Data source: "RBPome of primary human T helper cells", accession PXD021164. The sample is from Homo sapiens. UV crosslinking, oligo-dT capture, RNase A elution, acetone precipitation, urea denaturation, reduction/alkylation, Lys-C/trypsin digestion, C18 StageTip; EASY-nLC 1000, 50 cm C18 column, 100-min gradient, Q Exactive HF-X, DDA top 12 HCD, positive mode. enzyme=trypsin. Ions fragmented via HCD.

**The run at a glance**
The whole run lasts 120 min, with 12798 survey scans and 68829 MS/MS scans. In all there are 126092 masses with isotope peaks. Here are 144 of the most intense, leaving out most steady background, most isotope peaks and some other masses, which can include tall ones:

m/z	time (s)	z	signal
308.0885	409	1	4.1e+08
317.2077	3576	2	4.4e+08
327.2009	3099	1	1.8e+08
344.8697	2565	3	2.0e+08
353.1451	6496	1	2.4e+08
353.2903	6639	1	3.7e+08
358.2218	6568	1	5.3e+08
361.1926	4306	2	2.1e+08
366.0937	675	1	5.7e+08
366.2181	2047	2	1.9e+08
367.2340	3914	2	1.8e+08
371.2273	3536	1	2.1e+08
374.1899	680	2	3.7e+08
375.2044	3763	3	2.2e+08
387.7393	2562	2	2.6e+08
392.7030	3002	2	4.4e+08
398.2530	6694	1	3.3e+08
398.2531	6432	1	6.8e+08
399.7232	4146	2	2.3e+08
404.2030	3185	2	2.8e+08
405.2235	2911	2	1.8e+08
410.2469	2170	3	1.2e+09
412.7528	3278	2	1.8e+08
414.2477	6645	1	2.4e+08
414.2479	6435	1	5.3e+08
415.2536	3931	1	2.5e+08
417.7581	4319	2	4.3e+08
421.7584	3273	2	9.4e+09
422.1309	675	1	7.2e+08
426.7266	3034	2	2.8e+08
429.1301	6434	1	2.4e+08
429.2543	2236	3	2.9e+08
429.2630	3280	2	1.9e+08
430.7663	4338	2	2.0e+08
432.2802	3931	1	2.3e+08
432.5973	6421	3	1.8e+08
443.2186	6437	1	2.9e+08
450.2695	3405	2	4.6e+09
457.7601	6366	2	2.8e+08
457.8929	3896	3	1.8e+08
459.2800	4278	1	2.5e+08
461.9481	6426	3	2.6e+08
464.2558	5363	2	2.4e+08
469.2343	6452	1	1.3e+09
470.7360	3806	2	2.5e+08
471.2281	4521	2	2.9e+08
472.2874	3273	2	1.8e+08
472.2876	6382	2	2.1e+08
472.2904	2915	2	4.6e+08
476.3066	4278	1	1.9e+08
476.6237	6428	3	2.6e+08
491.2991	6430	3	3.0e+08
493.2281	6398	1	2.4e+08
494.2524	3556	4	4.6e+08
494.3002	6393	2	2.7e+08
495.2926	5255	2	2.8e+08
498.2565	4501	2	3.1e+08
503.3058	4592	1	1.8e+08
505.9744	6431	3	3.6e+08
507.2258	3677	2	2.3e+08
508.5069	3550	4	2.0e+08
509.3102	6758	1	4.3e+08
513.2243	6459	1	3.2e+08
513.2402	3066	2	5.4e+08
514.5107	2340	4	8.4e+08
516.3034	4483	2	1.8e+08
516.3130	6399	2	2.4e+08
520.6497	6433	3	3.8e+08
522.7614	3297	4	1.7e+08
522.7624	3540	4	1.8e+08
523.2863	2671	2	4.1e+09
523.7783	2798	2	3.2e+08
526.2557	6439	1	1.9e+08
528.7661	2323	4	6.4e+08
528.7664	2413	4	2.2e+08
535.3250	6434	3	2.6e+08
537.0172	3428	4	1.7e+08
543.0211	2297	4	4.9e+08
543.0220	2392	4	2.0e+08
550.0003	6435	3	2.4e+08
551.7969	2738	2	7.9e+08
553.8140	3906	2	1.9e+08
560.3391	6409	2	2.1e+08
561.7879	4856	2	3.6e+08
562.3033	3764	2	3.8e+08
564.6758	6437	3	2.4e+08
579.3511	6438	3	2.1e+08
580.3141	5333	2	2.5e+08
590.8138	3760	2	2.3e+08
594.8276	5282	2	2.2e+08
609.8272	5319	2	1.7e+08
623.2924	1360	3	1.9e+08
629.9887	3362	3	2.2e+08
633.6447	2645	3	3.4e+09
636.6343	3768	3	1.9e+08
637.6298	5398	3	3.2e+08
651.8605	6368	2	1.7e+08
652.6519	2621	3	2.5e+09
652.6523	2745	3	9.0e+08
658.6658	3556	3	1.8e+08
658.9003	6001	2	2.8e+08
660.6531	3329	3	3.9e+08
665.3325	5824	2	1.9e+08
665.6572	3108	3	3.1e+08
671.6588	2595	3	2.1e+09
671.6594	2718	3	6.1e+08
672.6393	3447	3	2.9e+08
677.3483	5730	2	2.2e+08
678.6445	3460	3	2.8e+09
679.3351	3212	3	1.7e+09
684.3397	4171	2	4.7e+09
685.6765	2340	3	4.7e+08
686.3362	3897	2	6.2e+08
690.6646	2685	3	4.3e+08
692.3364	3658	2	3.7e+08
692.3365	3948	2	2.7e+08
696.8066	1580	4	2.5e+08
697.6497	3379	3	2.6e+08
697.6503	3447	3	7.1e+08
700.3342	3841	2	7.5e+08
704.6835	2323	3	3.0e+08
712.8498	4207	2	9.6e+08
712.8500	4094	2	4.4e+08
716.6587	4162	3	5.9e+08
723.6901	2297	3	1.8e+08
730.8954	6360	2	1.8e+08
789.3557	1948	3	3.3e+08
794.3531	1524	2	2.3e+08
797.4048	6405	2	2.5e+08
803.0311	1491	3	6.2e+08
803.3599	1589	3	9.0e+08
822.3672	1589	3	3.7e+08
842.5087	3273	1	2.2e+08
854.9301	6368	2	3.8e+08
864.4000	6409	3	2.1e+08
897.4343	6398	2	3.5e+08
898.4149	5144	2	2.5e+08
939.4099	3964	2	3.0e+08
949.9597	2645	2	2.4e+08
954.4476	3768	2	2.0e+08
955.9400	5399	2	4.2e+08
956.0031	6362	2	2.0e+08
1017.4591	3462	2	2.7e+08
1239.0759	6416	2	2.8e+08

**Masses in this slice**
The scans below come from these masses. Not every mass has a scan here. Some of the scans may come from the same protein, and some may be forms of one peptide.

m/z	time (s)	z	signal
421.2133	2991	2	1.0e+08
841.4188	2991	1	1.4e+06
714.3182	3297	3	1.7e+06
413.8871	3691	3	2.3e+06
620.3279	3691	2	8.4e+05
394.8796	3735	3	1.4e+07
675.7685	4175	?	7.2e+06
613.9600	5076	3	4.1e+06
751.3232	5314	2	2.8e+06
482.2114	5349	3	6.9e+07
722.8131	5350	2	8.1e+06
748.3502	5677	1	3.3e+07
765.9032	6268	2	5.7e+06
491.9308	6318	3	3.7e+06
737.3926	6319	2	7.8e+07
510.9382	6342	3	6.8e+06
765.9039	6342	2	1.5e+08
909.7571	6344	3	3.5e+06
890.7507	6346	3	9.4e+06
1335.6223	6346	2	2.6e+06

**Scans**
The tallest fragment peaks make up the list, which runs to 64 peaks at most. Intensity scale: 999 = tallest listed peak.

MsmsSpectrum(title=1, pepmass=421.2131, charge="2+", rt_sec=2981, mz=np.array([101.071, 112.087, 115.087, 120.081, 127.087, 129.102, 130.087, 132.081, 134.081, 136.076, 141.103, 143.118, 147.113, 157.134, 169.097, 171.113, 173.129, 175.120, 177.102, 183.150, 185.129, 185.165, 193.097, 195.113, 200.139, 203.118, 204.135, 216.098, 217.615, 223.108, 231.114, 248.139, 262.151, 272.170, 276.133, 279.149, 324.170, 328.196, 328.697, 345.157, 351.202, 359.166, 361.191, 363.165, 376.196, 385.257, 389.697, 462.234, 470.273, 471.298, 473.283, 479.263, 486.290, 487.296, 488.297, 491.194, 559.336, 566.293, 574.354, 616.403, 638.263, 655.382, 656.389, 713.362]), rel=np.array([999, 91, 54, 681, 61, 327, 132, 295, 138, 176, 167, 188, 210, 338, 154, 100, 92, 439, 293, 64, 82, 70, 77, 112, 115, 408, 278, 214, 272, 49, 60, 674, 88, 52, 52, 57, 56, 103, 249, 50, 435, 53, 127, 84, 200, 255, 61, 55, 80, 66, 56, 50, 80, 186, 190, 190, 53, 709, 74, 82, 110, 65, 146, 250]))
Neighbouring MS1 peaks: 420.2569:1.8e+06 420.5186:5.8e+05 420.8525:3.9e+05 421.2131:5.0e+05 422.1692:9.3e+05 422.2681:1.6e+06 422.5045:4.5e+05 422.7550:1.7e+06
Peaks accounted for: 147.113 (y1 +K); 204.135 (y2 +G); 351.202 (y3 +F); 479.263 (y4 +Q); 566.293 (y5 +S); 713.362 (y6 +F); 276.133 (b2 +(+57.02)-AF); 363.165 (b3 +S); 129.102 (y1-H2O); 130.087 (y1-NH3); 462.234 (y4-NH3); 345.157 (b3-H2O); 101.071 (a1); 248.139 (a2); 120.081 (F immonium)
Rank 1: (+57.02)-AFSQFGK
Assignment confidence: high
Alternatives: -
Protein: Heterogeneous nuclear ribonucleoprotein Q (SYNCRIP, O60506)

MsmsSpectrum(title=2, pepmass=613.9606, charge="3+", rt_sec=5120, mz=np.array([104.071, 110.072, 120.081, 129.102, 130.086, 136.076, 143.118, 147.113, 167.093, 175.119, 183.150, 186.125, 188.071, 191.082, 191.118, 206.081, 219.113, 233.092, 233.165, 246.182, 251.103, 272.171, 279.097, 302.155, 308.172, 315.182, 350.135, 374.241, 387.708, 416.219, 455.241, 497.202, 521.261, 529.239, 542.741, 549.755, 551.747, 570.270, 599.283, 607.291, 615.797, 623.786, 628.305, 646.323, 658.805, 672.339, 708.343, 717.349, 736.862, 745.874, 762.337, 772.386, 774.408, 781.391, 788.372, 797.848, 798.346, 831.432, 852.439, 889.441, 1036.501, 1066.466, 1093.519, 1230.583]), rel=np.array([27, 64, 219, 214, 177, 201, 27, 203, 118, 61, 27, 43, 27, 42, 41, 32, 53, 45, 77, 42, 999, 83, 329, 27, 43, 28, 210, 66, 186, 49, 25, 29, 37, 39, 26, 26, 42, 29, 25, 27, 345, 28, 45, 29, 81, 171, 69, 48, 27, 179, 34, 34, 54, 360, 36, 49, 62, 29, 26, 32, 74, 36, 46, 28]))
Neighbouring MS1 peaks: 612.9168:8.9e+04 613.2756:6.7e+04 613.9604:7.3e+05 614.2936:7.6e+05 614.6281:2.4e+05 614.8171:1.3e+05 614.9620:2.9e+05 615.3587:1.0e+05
Peaks accounted for: 147.113 (y1 +K); 246.182 (y2 +V); 374.241 (y4 +GA); 774.408 (y7 +ERD); 387.708 (y7(2+)); 889.441 (y8 +D); 1036.501 (y9 +F); 1230.583 (y10 +H(+57.02)); 615.797 (y10(2+)); 672.339 (y11(2+) +I); 745.874 (y12(2+) +F); 781.391 (y13(2+) +A); 521.261 (y13(3+)); 279.097 (b2 +DY); 350.135 (b3 +A); 497.202 (b4 +F); 1066.466 (b8); 762.337 (b12(2+)); 797.848 (b13(2+) +A); 129.102 (y1-H2O); 130.086 (y1-NH3); 736.862 (y12-H2O(2+)); 772.386 (y13-H2O(2+)); 251.103 (a2); 191.118 (internal-AF-CO); 219.113 (internal-AF); 308.172 (internal-IH(+57.02)); 455.241 (internal-FIH(+57.02)); 570.270 (internal-IH(+57.02)FD); 110.072 (H immonium); 120.081 (F immonium); 136.076 (Y immonium); 798.346 (b13(2+) iso1)
Rank 1: DYAFIH(+57.02)FDERDGAVK
Assignment confidence: moderate
Alternatives: -
Protein: Heterogeneous nuclear ribonucleoprotein Q (SYNCRIP, O60506), if the peptide is right

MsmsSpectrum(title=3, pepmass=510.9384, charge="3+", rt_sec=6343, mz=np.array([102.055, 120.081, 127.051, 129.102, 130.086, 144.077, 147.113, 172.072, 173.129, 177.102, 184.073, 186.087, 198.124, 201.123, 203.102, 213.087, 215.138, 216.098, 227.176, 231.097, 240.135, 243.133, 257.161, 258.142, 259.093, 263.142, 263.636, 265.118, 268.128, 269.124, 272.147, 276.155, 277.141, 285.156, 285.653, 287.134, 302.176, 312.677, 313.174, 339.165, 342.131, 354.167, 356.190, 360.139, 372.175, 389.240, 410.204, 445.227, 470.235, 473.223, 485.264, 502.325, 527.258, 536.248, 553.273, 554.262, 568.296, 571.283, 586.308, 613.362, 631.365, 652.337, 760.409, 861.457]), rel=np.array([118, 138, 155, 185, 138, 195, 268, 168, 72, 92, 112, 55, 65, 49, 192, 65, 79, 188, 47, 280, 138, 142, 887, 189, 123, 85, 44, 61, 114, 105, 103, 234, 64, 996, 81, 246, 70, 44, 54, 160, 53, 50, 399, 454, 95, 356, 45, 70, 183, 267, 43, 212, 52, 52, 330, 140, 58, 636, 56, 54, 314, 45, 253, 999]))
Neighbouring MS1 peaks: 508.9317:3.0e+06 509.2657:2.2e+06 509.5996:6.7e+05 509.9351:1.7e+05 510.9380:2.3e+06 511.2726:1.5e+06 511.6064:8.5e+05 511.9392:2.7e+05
Peaks accounted for: 147.113 (y1 +K); 276.155 (y2 +E); 389.240 (y3 +L); 502.325 (y4 +I); 631.365 (y5 +E); 760.409 (y6 +E); 861.457 (y7 +T); 172.072 (b1 +(+57.02)-N); 285.156 (b2 +L); 356.190 (b3 +A); 470.235 (b4 +N); 571.283 (b5 +T); 129.102 (y1-H2O); 130.086 (y1-NH3); 258.142 (y2-H2O); 613.362 (y5-H2O); 268.128 (b2-NH3); 339.165 (b3-NH3); 553.273 (b5-H2O); 554.262 (b5-NH3); 652.337 (b6-H2O); 144.077 (a1); 257.161 (a2); 173.129 (internal-TV-CO); 186.087 (internal-AN); 201.123 (internal-TV); 203.102 (internal-TE-CO); 213.087 (internal-TE-H2O); 215.138 (internal-EI-CO); 216.098 (internal-NT); 227.176 (internal-IL); 231.097 (internal-TE); 243.133 (internal-EI); 259.093 (internal-EE); 269.124 (internal-ANT-H2O); 287.134 (internal-ANT); 342.131 (internal-TEE-H2O); 354.167 (internal-EEI-H2O); 360.139 (internal-TEE); 372.175 (internal-EEI); 473.223 (internal-TEEI); 485.264 (internal-EEIL); 102.055 (E immonium)
Rank 1: (+57.02)-NLANTVTEEILEK
Assignment confidence: high
Alternatives: -
Protein: Heterogeneous nuclear ribonucleoprotein Q (SYNCRIP, O60506)

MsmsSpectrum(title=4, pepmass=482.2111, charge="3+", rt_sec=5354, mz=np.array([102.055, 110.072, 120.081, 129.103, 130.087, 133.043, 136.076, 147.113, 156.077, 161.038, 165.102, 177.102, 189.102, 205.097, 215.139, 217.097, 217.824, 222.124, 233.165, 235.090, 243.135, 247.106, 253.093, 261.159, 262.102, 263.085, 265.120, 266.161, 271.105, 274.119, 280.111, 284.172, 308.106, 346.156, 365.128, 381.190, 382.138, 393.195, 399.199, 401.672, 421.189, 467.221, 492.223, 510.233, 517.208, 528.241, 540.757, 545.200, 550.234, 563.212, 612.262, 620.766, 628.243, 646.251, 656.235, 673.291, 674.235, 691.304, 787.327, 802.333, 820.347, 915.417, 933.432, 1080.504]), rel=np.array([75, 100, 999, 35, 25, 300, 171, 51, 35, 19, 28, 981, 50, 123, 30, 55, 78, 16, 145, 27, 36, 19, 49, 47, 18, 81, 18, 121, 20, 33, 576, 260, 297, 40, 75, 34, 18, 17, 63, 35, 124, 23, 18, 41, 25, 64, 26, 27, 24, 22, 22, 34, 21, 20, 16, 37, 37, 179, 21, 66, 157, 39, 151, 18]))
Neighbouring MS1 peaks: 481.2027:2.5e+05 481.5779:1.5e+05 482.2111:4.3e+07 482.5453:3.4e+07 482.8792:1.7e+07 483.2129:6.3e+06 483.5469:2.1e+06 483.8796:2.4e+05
Peaks accounted for: 147.113 (y1 +K); 284.172 (y2 +H); 399.199 (y3 +D); 528.241 (y4 +E); 691.304 (y5 +Y); 346.156 (y5(2+)); 820.347 (y6 +E); 933.432 (y7 +L); 467.221 (y7(2+)); 1080.504 (y8 +F); 540.757 (y8(2+)); 620.766 (y9(2+) +C(+57.02)); 205.097 (b2 +GF); 365.128 (b3 +C(+57.02)); 129.103 (y1-H2O); 130.087 (y1-NH3); 266.161 (y2-H2O); 381.190 (y3-H2O); 510.233 (y4-H2O); 673.291 (y5-H2O); 802.333 (y6-H2O); 401.672 (y6-H2O(2+)); 915.417 (y7-H2O); 612.262 (y9-NH3(2+)); 177.102 (a2); 215.139 (internal-LE-CO); 233.165 (internal-FL-CO); 243.135 (internal-LE); 253.093 (internal-DH); 261.159 (internal-FL); 280.111 (internal-FC(+57.02)-CO); 308.106 (internal-FC(+57.02)); 382.138 (internal-EDH); 421.189 (internal-C(+57.02)FL); 545.200 (internal-YEDH); 550.234 (internal-C(+57.02)FLE); 102.055 (E immonium); 110.072 (H immonium); 120.081 (F immonium); 133.043 (C(cam) immonium); 136.076 (Y immonium)
Rank 1: GFC(+57.02)FLEYEDHK
Assignment confidence: very high
Alternatives: -
Protein: Heterogeneous nuclear ribonucleoprotein Q (SYNCRIP, O60506) (or a close relative)

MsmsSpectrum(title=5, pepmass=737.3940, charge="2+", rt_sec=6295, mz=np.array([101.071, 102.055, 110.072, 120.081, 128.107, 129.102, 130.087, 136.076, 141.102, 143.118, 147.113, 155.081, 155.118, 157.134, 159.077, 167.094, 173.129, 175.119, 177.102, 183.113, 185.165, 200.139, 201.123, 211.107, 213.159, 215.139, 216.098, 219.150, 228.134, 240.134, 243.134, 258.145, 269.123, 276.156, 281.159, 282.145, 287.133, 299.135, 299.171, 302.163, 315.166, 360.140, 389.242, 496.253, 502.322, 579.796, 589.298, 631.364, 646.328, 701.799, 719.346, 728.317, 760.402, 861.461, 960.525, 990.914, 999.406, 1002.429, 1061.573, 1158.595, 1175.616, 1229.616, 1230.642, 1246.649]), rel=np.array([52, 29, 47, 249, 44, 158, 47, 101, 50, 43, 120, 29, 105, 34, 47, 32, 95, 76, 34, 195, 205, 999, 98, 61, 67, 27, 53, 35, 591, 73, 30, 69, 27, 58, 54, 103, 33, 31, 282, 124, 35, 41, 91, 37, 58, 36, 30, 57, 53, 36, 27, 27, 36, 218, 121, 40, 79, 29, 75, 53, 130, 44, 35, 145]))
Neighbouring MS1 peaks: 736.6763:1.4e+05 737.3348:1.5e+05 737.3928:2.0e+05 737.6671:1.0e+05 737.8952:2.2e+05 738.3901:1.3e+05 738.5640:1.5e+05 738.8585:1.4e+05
Against scan 3, the neutral mass is about 57.02 Da lighter. The peaks in common include scan 3's y1, y2, y3, y4, y5, y6 and y7. Moved by the same mass: scan 3's b2 to 228.134, b3 to 299.171.
Peaks accounted for: 147.113 (y1 +K); 276.156 (y2 +E); 389.242 (y3 +L); 502.322 (y4 +I); 631.364 (y5 +E); 760.402 (y6 +E); 861.461 (y7 +T); 960.525 (y8 +V); 1061.573 (y9 +T); 1175.616 (y10 +N); 1246.649 (y11 +A); 228.134 (b2 +NL); 299.171 (b3 +A); 129.102 (y1-H2O); 130.087 (y1-NH3); 258.145 (y2-H2O); 1158.595 (y10-NH3); 579.796 (y10-NH3(2+)); 1229.616 (y11-NH3); 211.107 (b2-NH3); 281.159 (b3-H2O); 282.145 (b3-NH3); 496.253 (b5-H2O); 200.139 (a2); 173.129 (internal-TV-CO); 183.113 (internal-TV-H2O); 201.123 (internal-TV); 215.139 (internal-EI-CO); 216.098 (internal-NT); 243.134 (internal-EI); 269.123 (internal-ANT-H2O); 287.133 (internal-ANT); 315.166 (internal-NTV); 360.140 (internal-TEE); 102.055 (E immonium)
Rank 1: NLANTVTEEILEK
Assignment confidence: very high
Alternatives: -
Protein: Heterogeneous nuclear ribonucleoprotein Q (SYNCRIP, O60506)

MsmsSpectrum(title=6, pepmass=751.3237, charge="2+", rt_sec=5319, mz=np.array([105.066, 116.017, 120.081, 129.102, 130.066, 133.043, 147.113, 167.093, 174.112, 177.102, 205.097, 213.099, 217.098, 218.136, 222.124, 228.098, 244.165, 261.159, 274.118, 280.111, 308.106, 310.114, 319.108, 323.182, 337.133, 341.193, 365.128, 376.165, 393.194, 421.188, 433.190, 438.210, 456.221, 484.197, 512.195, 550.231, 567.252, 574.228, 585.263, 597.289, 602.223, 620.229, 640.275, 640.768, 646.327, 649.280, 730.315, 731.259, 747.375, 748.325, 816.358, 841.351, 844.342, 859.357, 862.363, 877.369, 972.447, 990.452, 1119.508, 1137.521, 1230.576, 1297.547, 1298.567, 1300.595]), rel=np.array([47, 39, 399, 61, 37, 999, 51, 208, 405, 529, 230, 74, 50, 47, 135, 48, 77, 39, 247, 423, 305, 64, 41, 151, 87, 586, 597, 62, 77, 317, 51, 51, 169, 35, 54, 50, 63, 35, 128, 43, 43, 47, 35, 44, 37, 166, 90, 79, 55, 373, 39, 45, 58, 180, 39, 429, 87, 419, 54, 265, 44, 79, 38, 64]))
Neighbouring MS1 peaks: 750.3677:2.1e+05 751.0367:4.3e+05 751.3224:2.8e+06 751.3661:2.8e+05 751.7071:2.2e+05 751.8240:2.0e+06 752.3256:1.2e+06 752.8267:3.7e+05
Compared with scan 4, this peptide measures about 57.02 Da heavier. Shared peaks include scan 4's b2, b3 and y1. Moved by the same mass: scan 4's y2 to 341.193, y3 to 456.221, y4 to 585.263, y5 to 748.325, y6 to 877.369.
Peaks accounted for: 147.113 (y1 +K); 341.193 (y2 +H(+57.02)); 456.221 (y3 +D); 585.263 (y4 +E); 748.325 (y5 +Y); 877.369 (y6 +E); 990.452 (y7 +L); 1137.521 (y8 +F); 1297.547 (y9 +C(+57.02)); 649.280 (y9(2+)); 205.097 (b2 +GF); 365.128 (b3 +C(+57.02)); 512.195 (b4 +F); 129.102 (y1-H2O); 323.182 (y2-H2O); 438.210 (y3-H2O); 567.252 (y4-H2O); 730.315 (y5-H2O); 859.357 (y6-H2O); 972.447 (y7-H2O); 1119.508 (y8-H2O); 640.275 (y9-H2O(2+)); 640.768 (y9-NH3(2+)); 177.102 (a2); 337.133 (a3); 261.159 (internal-FL); 280.111 (internal-FC(+57.02)-CO); 308.106 (internal-FC(+57.02)); 310.114 (internal-DH(+57.02)); 421.188 (internal-C(+57.02)FL); 550.231 (internal-C(+57.02)FLE); 602.223 (internal-YEDH(+57.02)); 120.081 (F immonium); 133.043 (C(cam) immonium)
Rank 1: GFC(+57.02)FLEYEDH(+57.02)K
Assignment confidence: moderate
Alternatives: -
Protein: Heterogeneous nuclear ribonucleoprotein Q (SYNCRIP, O60506) (or a close relative), if the peptide is right

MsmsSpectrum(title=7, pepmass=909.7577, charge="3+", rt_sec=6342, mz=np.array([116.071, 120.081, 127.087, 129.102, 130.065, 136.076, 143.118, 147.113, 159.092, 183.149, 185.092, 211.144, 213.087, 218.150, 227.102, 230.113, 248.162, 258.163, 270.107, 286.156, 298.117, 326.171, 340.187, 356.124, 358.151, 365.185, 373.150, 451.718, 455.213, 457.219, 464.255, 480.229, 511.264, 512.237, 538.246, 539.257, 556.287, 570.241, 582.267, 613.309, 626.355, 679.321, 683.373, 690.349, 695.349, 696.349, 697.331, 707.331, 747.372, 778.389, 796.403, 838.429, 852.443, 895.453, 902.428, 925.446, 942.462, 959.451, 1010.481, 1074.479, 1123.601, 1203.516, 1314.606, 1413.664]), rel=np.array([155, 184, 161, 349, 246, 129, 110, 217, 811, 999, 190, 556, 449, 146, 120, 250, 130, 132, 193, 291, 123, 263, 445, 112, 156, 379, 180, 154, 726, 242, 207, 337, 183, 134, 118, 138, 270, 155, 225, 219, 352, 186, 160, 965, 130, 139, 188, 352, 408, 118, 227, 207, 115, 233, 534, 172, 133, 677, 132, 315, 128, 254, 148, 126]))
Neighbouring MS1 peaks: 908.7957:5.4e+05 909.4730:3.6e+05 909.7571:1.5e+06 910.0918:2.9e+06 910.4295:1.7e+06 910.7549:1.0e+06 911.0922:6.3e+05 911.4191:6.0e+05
Peaks accounted for: 147.113 (y1 +K); 218.150 (y2 +A); 365.185 (y3 +M(+15.99)); 464.255 (y4 +V); 747.372 (y6 +PE(+57.02)); 959.451 (y8 +PD); 480.229 (y8(2+)); 1074.479 (y9 +D); 1203.516 (y10 +E); 1413.664 (y12 +PI); 707.331 (y12(2+)); 286.156 (b2 +VW); 457.219 (b4 +GN); 556.287 (b5 +V); 613.309 (b6 +G); 942.462 (b9 +TVE); 1314.606 (b12 +WAD); 129.102 (y1-H2O); 683.373 (y6-CH4SO); 895.453 (y8-CH4SO); 1010.481 (y9-CH4SO); 539.257 (b5-NH3); 696.349 (b7-H2O); 697.331 (b7-NH3); 796.403 (b8-NH3); 925.446 (b9-NH3); 258.163 (a2); 326.171 (internal-DPI); 340.187 (internal-PIE); 358.151 (internal-WGN); 373.150 (internal-WAD); 455.213 (internal-DPIE); 159.092 (W immonium)
Rank 1: VWGNVGTVEWADPIEDPDPE(+57.02)VM(+15.99)AK
Assignment confidence: very low
Alternatives: VWGNVGTVEWADPIEDPD(+57.02)PEVM(+15.99)AK [very low]; VWGNVGTVEWADPIED(+57.02)PDPEVM(+15.99)AK [very low]
Protein: Heterogeneous nuclear ribonucleoprotein Q (SYNCRIP, O60506), if the peptide is right

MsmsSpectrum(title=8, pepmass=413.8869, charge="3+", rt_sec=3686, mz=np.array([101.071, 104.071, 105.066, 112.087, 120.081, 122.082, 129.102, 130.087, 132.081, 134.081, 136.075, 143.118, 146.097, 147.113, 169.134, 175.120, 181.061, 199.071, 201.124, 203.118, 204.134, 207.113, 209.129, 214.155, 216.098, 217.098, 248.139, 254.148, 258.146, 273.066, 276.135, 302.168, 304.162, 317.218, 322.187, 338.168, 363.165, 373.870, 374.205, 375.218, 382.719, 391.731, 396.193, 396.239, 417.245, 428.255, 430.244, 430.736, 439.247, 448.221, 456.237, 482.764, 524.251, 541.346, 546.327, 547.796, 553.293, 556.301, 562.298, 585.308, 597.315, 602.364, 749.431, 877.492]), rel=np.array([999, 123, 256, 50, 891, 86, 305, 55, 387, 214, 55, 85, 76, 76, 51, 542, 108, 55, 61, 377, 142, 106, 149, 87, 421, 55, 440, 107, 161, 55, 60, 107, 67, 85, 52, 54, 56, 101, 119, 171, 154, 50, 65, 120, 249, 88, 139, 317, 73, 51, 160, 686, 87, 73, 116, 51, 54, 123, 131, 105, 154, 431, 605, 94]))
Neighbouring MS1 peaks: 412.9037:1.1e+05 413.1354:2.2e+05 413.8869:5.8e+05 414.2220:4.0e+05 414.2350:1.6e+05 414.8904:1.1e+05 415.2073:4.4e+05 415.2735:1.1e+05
Against scan 1, this peptide measures about 398.23 Da heavier. The peaks in common include that scan's b2 and b3. Shifted by that mass: that scan's y2 to 602.364 (y5 here), y3 to 749.431 (y6 here), y4 to 877.492 (y7 here).
Peaks accounted for: 175.120 (y1 +R); 304.162 (y2 +E); 417.245 (y3 +L); 209.129 (y3(2+)); 602.364 (y5 +GK); 749.431 (y6 +F); 375.218 (y6(2+)); 877.492 (y7 +Q); 439.247 (y7(2+)); 482.764 (y8(2+) +S); 556.301 (y9(2+) +F); 276.135 (b2 +(+57.02)-AF); 363.165 (b3 +S); 430.244 (y7-H2O(2+)); 430.736 (y7-NH3(2+)); 547.796 (y9-NH3(2+)); 101.071 (a1); 248.139 (a2); 216.098 (internal-SQ); 112.087 (R-NH3 immonium); 120.081 (F immonium)
Rank 1: (+57.02)-AFSQFGKLER
Assignment confidence: high
Alternatives: -
Protein: Heterogeneous nuclear ribonucleoprotein Q (SYNCRIP, O60506)

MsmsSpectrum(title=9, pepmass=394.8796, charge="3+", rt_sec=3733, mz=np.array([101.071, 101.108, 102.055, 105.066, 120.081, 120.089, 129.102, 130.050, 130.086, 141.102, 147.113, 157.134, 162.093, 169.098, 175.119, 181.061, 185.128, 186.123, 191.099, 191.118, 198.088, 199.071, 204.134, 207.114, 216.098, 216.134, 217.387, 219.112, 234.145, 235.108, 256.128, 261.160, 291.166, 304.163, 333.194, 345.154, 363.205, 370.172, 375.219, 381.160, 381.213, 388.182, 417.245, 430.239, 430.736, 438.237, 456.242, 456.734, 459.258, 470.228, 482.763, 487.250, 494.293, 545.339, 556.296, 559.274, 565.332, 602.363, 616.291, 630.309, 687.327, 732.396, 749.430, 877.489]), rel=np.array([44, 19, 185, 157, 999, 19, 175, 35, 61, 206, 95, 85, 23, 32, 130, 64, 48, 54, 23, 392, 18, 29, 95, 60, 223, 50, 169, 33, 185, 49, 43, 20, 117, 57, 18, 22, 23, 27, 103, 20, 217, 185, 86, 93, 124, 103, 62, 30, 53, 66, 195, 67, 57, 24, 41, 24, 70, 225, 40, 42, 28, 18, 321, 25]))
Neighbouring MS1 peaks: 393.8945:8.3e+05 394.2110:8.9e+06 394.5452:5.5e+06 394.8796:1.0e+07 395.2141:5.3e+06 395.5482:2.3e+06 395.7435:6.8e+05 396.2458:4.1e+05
Relative to scan 8, the neutral mass is about 57.02 Da lighter. The peaks in common include scan 8's y2, y3, y5, y6, y6(2+), y7, y8(2+) and y9(2+). Shifted by that mass: scan 8's b2 to 219.112.
Peaks accounted for: 175.119 (y1 +R); 304.163 (y2 +E); 417.245 (y3 +L); 545.339 (y4 +K); 602.363 (y5 +G); 749.430 (y6 +F); 375.219 (y6(2+)); 877.489 (y7 +Q); 482.763 (y8(2+) +S); 556.296 (y9(2+) +F); 219.112 (b2 +AF); 732.396 (y6-NH3); 430.239 (y7-H2O(2+)); 430.736 (y7-NH3(2+)); 191.118 (a2); 186.123 (internal-GK); 198.088 (internal-SQ-H2O); 207.114 (internal-FS-CO); 216.098 (internal-SQ); 235.108 (internal-FS); 333.194 (internal-FGK); 101.071 (Q immonium); 101.108 (K immonium); 102.055 (E immonium); 120.081 (F immonium)
Rank 1: AFSQFGKLER
Assignment confidence: very high
Alternatives: -
Protein: Heterogeneous nuclear ribonucleoprotein Q (SYNCRIP, O60506)

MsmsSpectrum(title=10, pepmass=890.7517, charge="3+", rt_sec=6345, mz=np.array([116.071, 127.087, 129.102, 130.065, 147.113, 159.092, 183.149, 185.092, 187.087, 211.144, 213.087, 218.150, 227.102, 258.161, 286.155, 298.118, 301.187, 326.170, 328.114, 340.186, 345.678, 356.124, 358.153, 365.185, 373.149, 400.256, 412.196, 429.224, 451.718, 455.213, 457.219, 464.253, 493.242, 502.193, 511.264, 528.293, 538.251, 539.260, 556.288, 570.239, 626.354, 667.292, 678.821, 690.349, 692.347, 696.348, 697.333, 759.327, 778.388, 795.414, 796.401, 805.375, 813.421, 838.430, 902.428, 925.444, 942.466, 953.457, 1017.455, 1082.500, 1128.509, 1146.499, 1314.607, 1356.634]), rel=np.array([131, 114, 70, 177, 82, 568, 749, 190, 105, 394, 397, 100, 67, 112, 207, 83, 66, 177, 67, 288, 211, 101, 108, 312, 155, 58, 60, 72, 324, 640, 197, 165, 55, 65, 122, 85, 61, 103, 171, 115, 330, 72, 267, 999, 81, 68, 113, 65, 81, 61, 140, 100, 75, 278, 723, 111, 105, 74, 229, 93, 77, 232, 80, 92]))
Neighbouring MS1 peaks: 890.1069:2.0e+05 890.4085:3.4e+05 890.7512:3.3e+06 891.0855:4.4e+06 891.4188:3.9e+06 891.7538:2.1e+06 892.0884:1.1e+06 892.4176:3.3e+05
Peaks accounted for: 147.113 (y1 +K); 218.150 (y2 +A); 365.185 (y3 +M(+15.99)); 464.253 (y4 +V); 690.349 (y6 +PE); 345.678 (y6(2+)); 805.375 (y7 +D); 902.428 (y8 +P); 451.718 (y8(2+)); 1017.455 (y9 +D); 1146.499 (y10 +E); 1356.634 (y12 +PI); 678.821 (y12(2+)); 286.155 (b2 +VW); 457.219 (b4 +GN); 556.288 (b5 +V); 813.421 (b8 +GTV); 942.466 (b9 +E); 1314.607 (b12 +WAD); 129.102 (y1-H2O); 301.187 (y3-CH4SO); 400.256 (y4-CH4SO); 626.354 (y6-CH4SO); 838.430 (y8-CH4SO); 953.457 (y9-CH4SO); 1082.500 (y10-CH4SO); 539.260 (b5-NH3); 696.348 (b7-H2O); 697.333 (b7-NH3); 795.414 (b8-H2O); 796.401 (b8-NH3); 925.444 (b9-NH3); 258.161 (a2); 429.224 (a4); 528.293 (a5); 183.149 (internal-PI-CO); 185.092 (internal-DP-CO); 211.144 (internal-PI); 213.087 (internal-DP); 227.102 (internal-PE); 326.170 (internal-DPI); 328.114 (internal-DPD); 340.186 (internal-PIE); 358.153 (internal-WGN); 373.149 (internal-WAD); 455.213 (internal-DPIE); 502.193 (internal-EWAD); 538.251 (internal-PDPEV); 667.292 (internal-PIEDPD); 159.092 (W immonium)
Rank 1: VWGNVGTVEWADPIEDPDPEVM(+15.99)AK
Assignment confidence: very high
Alternatives: -
Protein: Heterogeneous nuclear ribonucleoprotein Q (SYNCRIP, O60506)

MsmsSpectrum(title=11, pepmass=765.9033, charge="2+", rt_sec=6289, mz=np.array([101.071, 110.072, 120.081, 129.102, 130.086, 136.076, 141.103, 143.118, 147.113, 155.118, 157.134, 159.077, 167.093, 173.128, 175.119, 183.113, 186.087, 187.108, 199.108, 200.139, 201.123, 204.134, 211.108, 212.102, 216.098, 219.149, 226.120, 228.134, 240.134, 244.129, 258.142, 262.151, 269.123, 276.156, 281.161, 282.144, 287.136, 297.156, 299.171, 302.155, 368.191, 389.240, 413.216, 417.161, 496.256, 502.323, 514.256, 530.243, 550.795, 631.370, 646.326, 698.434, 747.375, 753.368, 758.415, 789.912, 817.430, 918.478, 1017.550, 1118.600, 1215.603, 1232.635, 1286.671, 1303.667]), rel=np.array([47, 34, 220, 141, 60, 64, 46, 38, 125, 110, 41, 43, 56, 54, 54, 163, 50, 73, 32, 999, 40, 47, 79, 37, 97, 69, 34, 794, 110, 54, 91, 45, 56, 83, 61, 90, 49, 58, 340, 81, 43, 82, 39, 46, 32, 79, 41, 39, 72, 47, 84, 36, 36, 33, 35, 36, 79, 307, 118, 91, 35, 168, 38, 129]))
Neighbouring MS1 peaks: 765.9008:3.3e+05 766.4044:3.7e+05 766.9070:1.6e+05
The same neutral mass as scan 3, in a different charge state. A modification may sit on another residue here, which would move the fragments between the two sites. Shared peaks include that scan's y1, y2, y3, y4 and y5.
Peaks accounted for: 147.113 (y1 +K); 276.156 (y2 +E); 389.240 (y3 +L); 502.323 (y4 +I); 631.370 (y5 +E); 817.430 (y6 +E(+57.02)); 918.478 (y7 +T); 1017.550 (y8 +V); 1118.600 (y9 +T); 1232.635 (y10 +N); 1303.667 (y11 +A); 228.134 (b2 +NL); 299.171 (b3 +A); 413.216 (b4 +N); 514.256 (b5 +T); 129.102 (y1-H2O); 130.086 (y1-NH3); 258.142 (y2-H2O); 550.795 (y9-H2O(2+)); 1215.603 (y10-NH3); 211.108 (b2-NH3); 281.161 (b3-H2O); 282.144 (b3-NH3); 496.256 (b5-H2O); 200.139 (a2); 173.128 (internal-TV-CO); 183.113 (internal-TV-H2O); 186.087 (internal-AN); 201.123 (internal-TV); 216.098 (internal-NT); 269.123 (internal-ANT-H2O); 287.136 (internal-ANT); 417.161 (internal-TE(+57.02)E); 530.243 (internal-TE(+57.02)EI)
Rank 1: NLANTVTE(+57.02)EILEK
Assignment confidence: moderate
Alternatives: NLANTVTEE(+57.02)ILEK [very low]
Protein: Heterogeneous nuclear ribonucleoprotein Q (SYNCRIP, O60506), if the peptide is right

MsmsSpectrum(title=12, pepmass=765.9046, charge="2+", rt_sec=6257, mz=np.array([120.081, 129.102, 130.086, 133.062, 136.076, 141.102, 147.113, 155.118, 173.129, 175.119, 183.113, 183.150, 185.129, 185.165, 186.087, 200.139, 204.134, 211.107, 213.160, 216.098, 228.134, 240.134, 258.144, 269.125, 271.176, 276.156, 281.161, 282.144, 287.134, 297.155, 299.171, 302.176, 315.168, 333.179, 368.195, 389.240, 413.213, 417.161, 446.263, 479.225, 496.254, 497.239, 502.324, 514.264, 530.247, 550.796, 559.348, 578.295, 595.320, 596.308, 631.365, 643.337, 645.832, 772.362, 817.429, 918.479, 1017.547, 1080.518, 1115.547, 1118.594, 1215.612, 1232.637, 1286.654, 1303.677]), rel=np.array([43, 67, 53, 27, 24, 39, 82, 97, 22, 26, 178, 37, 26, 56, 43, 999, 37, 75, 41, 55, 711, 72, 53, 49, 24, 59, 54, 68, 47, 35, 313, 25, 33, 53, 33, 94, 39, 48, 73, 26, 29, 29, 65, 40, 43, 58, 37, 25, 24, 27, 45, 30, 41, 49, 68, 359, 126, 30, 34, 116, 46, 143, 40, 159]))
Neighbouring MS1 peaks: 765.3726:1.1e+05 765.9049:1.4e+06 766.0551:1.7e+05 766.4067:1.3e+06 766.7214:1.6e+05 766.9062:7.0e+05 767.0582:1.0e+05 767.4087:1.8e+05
Same neutral mass as scan 3, at another charge. A modification may sit on another residue here, which would move the fragments between the two sites. Shared peaks include that scan's y1, y2, y3, y4 and y5.
Peaks accounted for: 147.113 (y1 +K); 276.156 (y2 +E); 389.240 (y3 +L); 502.324 (y4 +I); 631.365 (y5 +E); 817.429 (y6 +E(+57.02)); 918.479 (y7 +T); 1017.547 (y8 +V); 1118.594 (y9 +T); 1232.637 (y10 +N); 1303.677 (y11 +A); 228.134 (b2 +NL); 299.171 (b3 +A); 413.213 (b4 +N); 514.264 (b5 +T); 129.102 (y1-H2O); 130.086 (y1-NH3); 258.144 (y2-H2O); 550.796 (y9-H2O(2+)); 1215.612 (y10-NH3); 1286.654 (y11-NH3); 643.337 (y11-H2O(2+)); 211.107 (b2-NH3); 281.161 (b3-H2O); 282.144 (b3-NH3); 496.254 (b5-H2O); 497.239 (b5-NH3); 595.320 (b6-H2O); 596.308 (b6-NH3); 200.139 (a2); 271.176 (a3); 185.129 (internal-LA); 186.087 (internal-AN); 216.098 (internal-NT); 269.125 (internal-ANT-H2O); 287.134 (internal-ANT); 297.155 (internal-NTV-H2O); 315.168 (internal-NTV); 417.161 (internal-TE(+57.02)E); 530.247 (internal-TE(+57.02)EI)
Rank 1: NLANTVTE(+57.02)EILEK
Assignment confidence: moderate
Alternatives: -
Protein: Heterogeneous nuclear ribonucleoprotein Q (SYNCRIP, O60506), if the peptide is right

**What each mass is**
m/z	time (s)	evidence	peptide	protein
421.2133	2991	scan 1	(+57.02)-AFSQFGK	SYNCRIP
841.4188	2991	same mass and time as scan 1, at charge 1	(+57.02)-AFSQFGK	SYNCRIP
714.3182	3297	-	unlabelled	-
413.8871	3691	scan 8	(+57.02)-AFSQFGKLER	SYNCRIP
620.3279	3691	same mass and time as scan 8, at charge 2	(+57.02)-AFSQFGKLER	SYNCRIP
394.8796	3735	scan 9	AFSQFGKLER	SYNCRIP
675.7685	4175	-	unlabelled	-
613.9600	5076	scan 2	DYAFIH(+57.02)FDERDGAVK (uncertain)	SYNCRIP, if the peptide is right
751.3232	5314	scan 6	GFC(+57.02)FLEYEDH(+57.02)K (uncertain)	SYNCRIP (or a close relative), if the peptide is right
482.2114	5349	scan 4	GFC(+57.02)FLEYEDHK	SYNCRIP (or a close relative)
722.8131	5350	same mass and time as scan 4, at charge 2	GFC(+57.02)FLEYEDHK	SYNCRIP (or a close relative)
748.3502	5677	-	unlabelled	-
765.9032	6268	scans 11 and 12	NLANTVTE(+57.02)EILEK (uncertain)	SYNCRIP, if the peptide is right
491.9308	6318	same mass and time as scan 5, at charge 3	NLANTVTEEILEK	SYNCRIP
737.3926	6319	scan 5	NLANTVTEEILEK	SYNCRIP
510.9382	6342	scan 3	(+57.02)-NLANTVTEEILEK	SYNCRIP
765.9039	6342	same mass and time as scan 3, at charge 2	(+57.02)-NLANTVTEEILEK	SYNCRIP
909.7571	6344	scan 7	VWGNVGTVEWADPIEDPDPE(+57.02)VM(+15.99)AK (only a guess)	SYNCRIP, if the peptide is right
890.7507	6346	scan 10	VWGNVGTVEWADPIEDPDPEVM(+15.99)AK	SYNCRIP
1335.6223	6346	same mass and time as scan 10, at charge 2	VWGNVGTVEWADPIEDPDPEVM(+15.99)AK	SYNCRIP

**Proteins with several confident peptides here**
- Scans 1, 3, 4, 5, 8, 9 and 10: 5 peptides of Heterogeneous nuclear ribonucleoprotein Q (SYNCRIP, O60506). These scans cover residues 287-297, 313-336 and 344-366 of its 623 residues. 1 of the peptides could also come from a close relative. Scans 2, 6, 7, 11 and 12 may belong here too.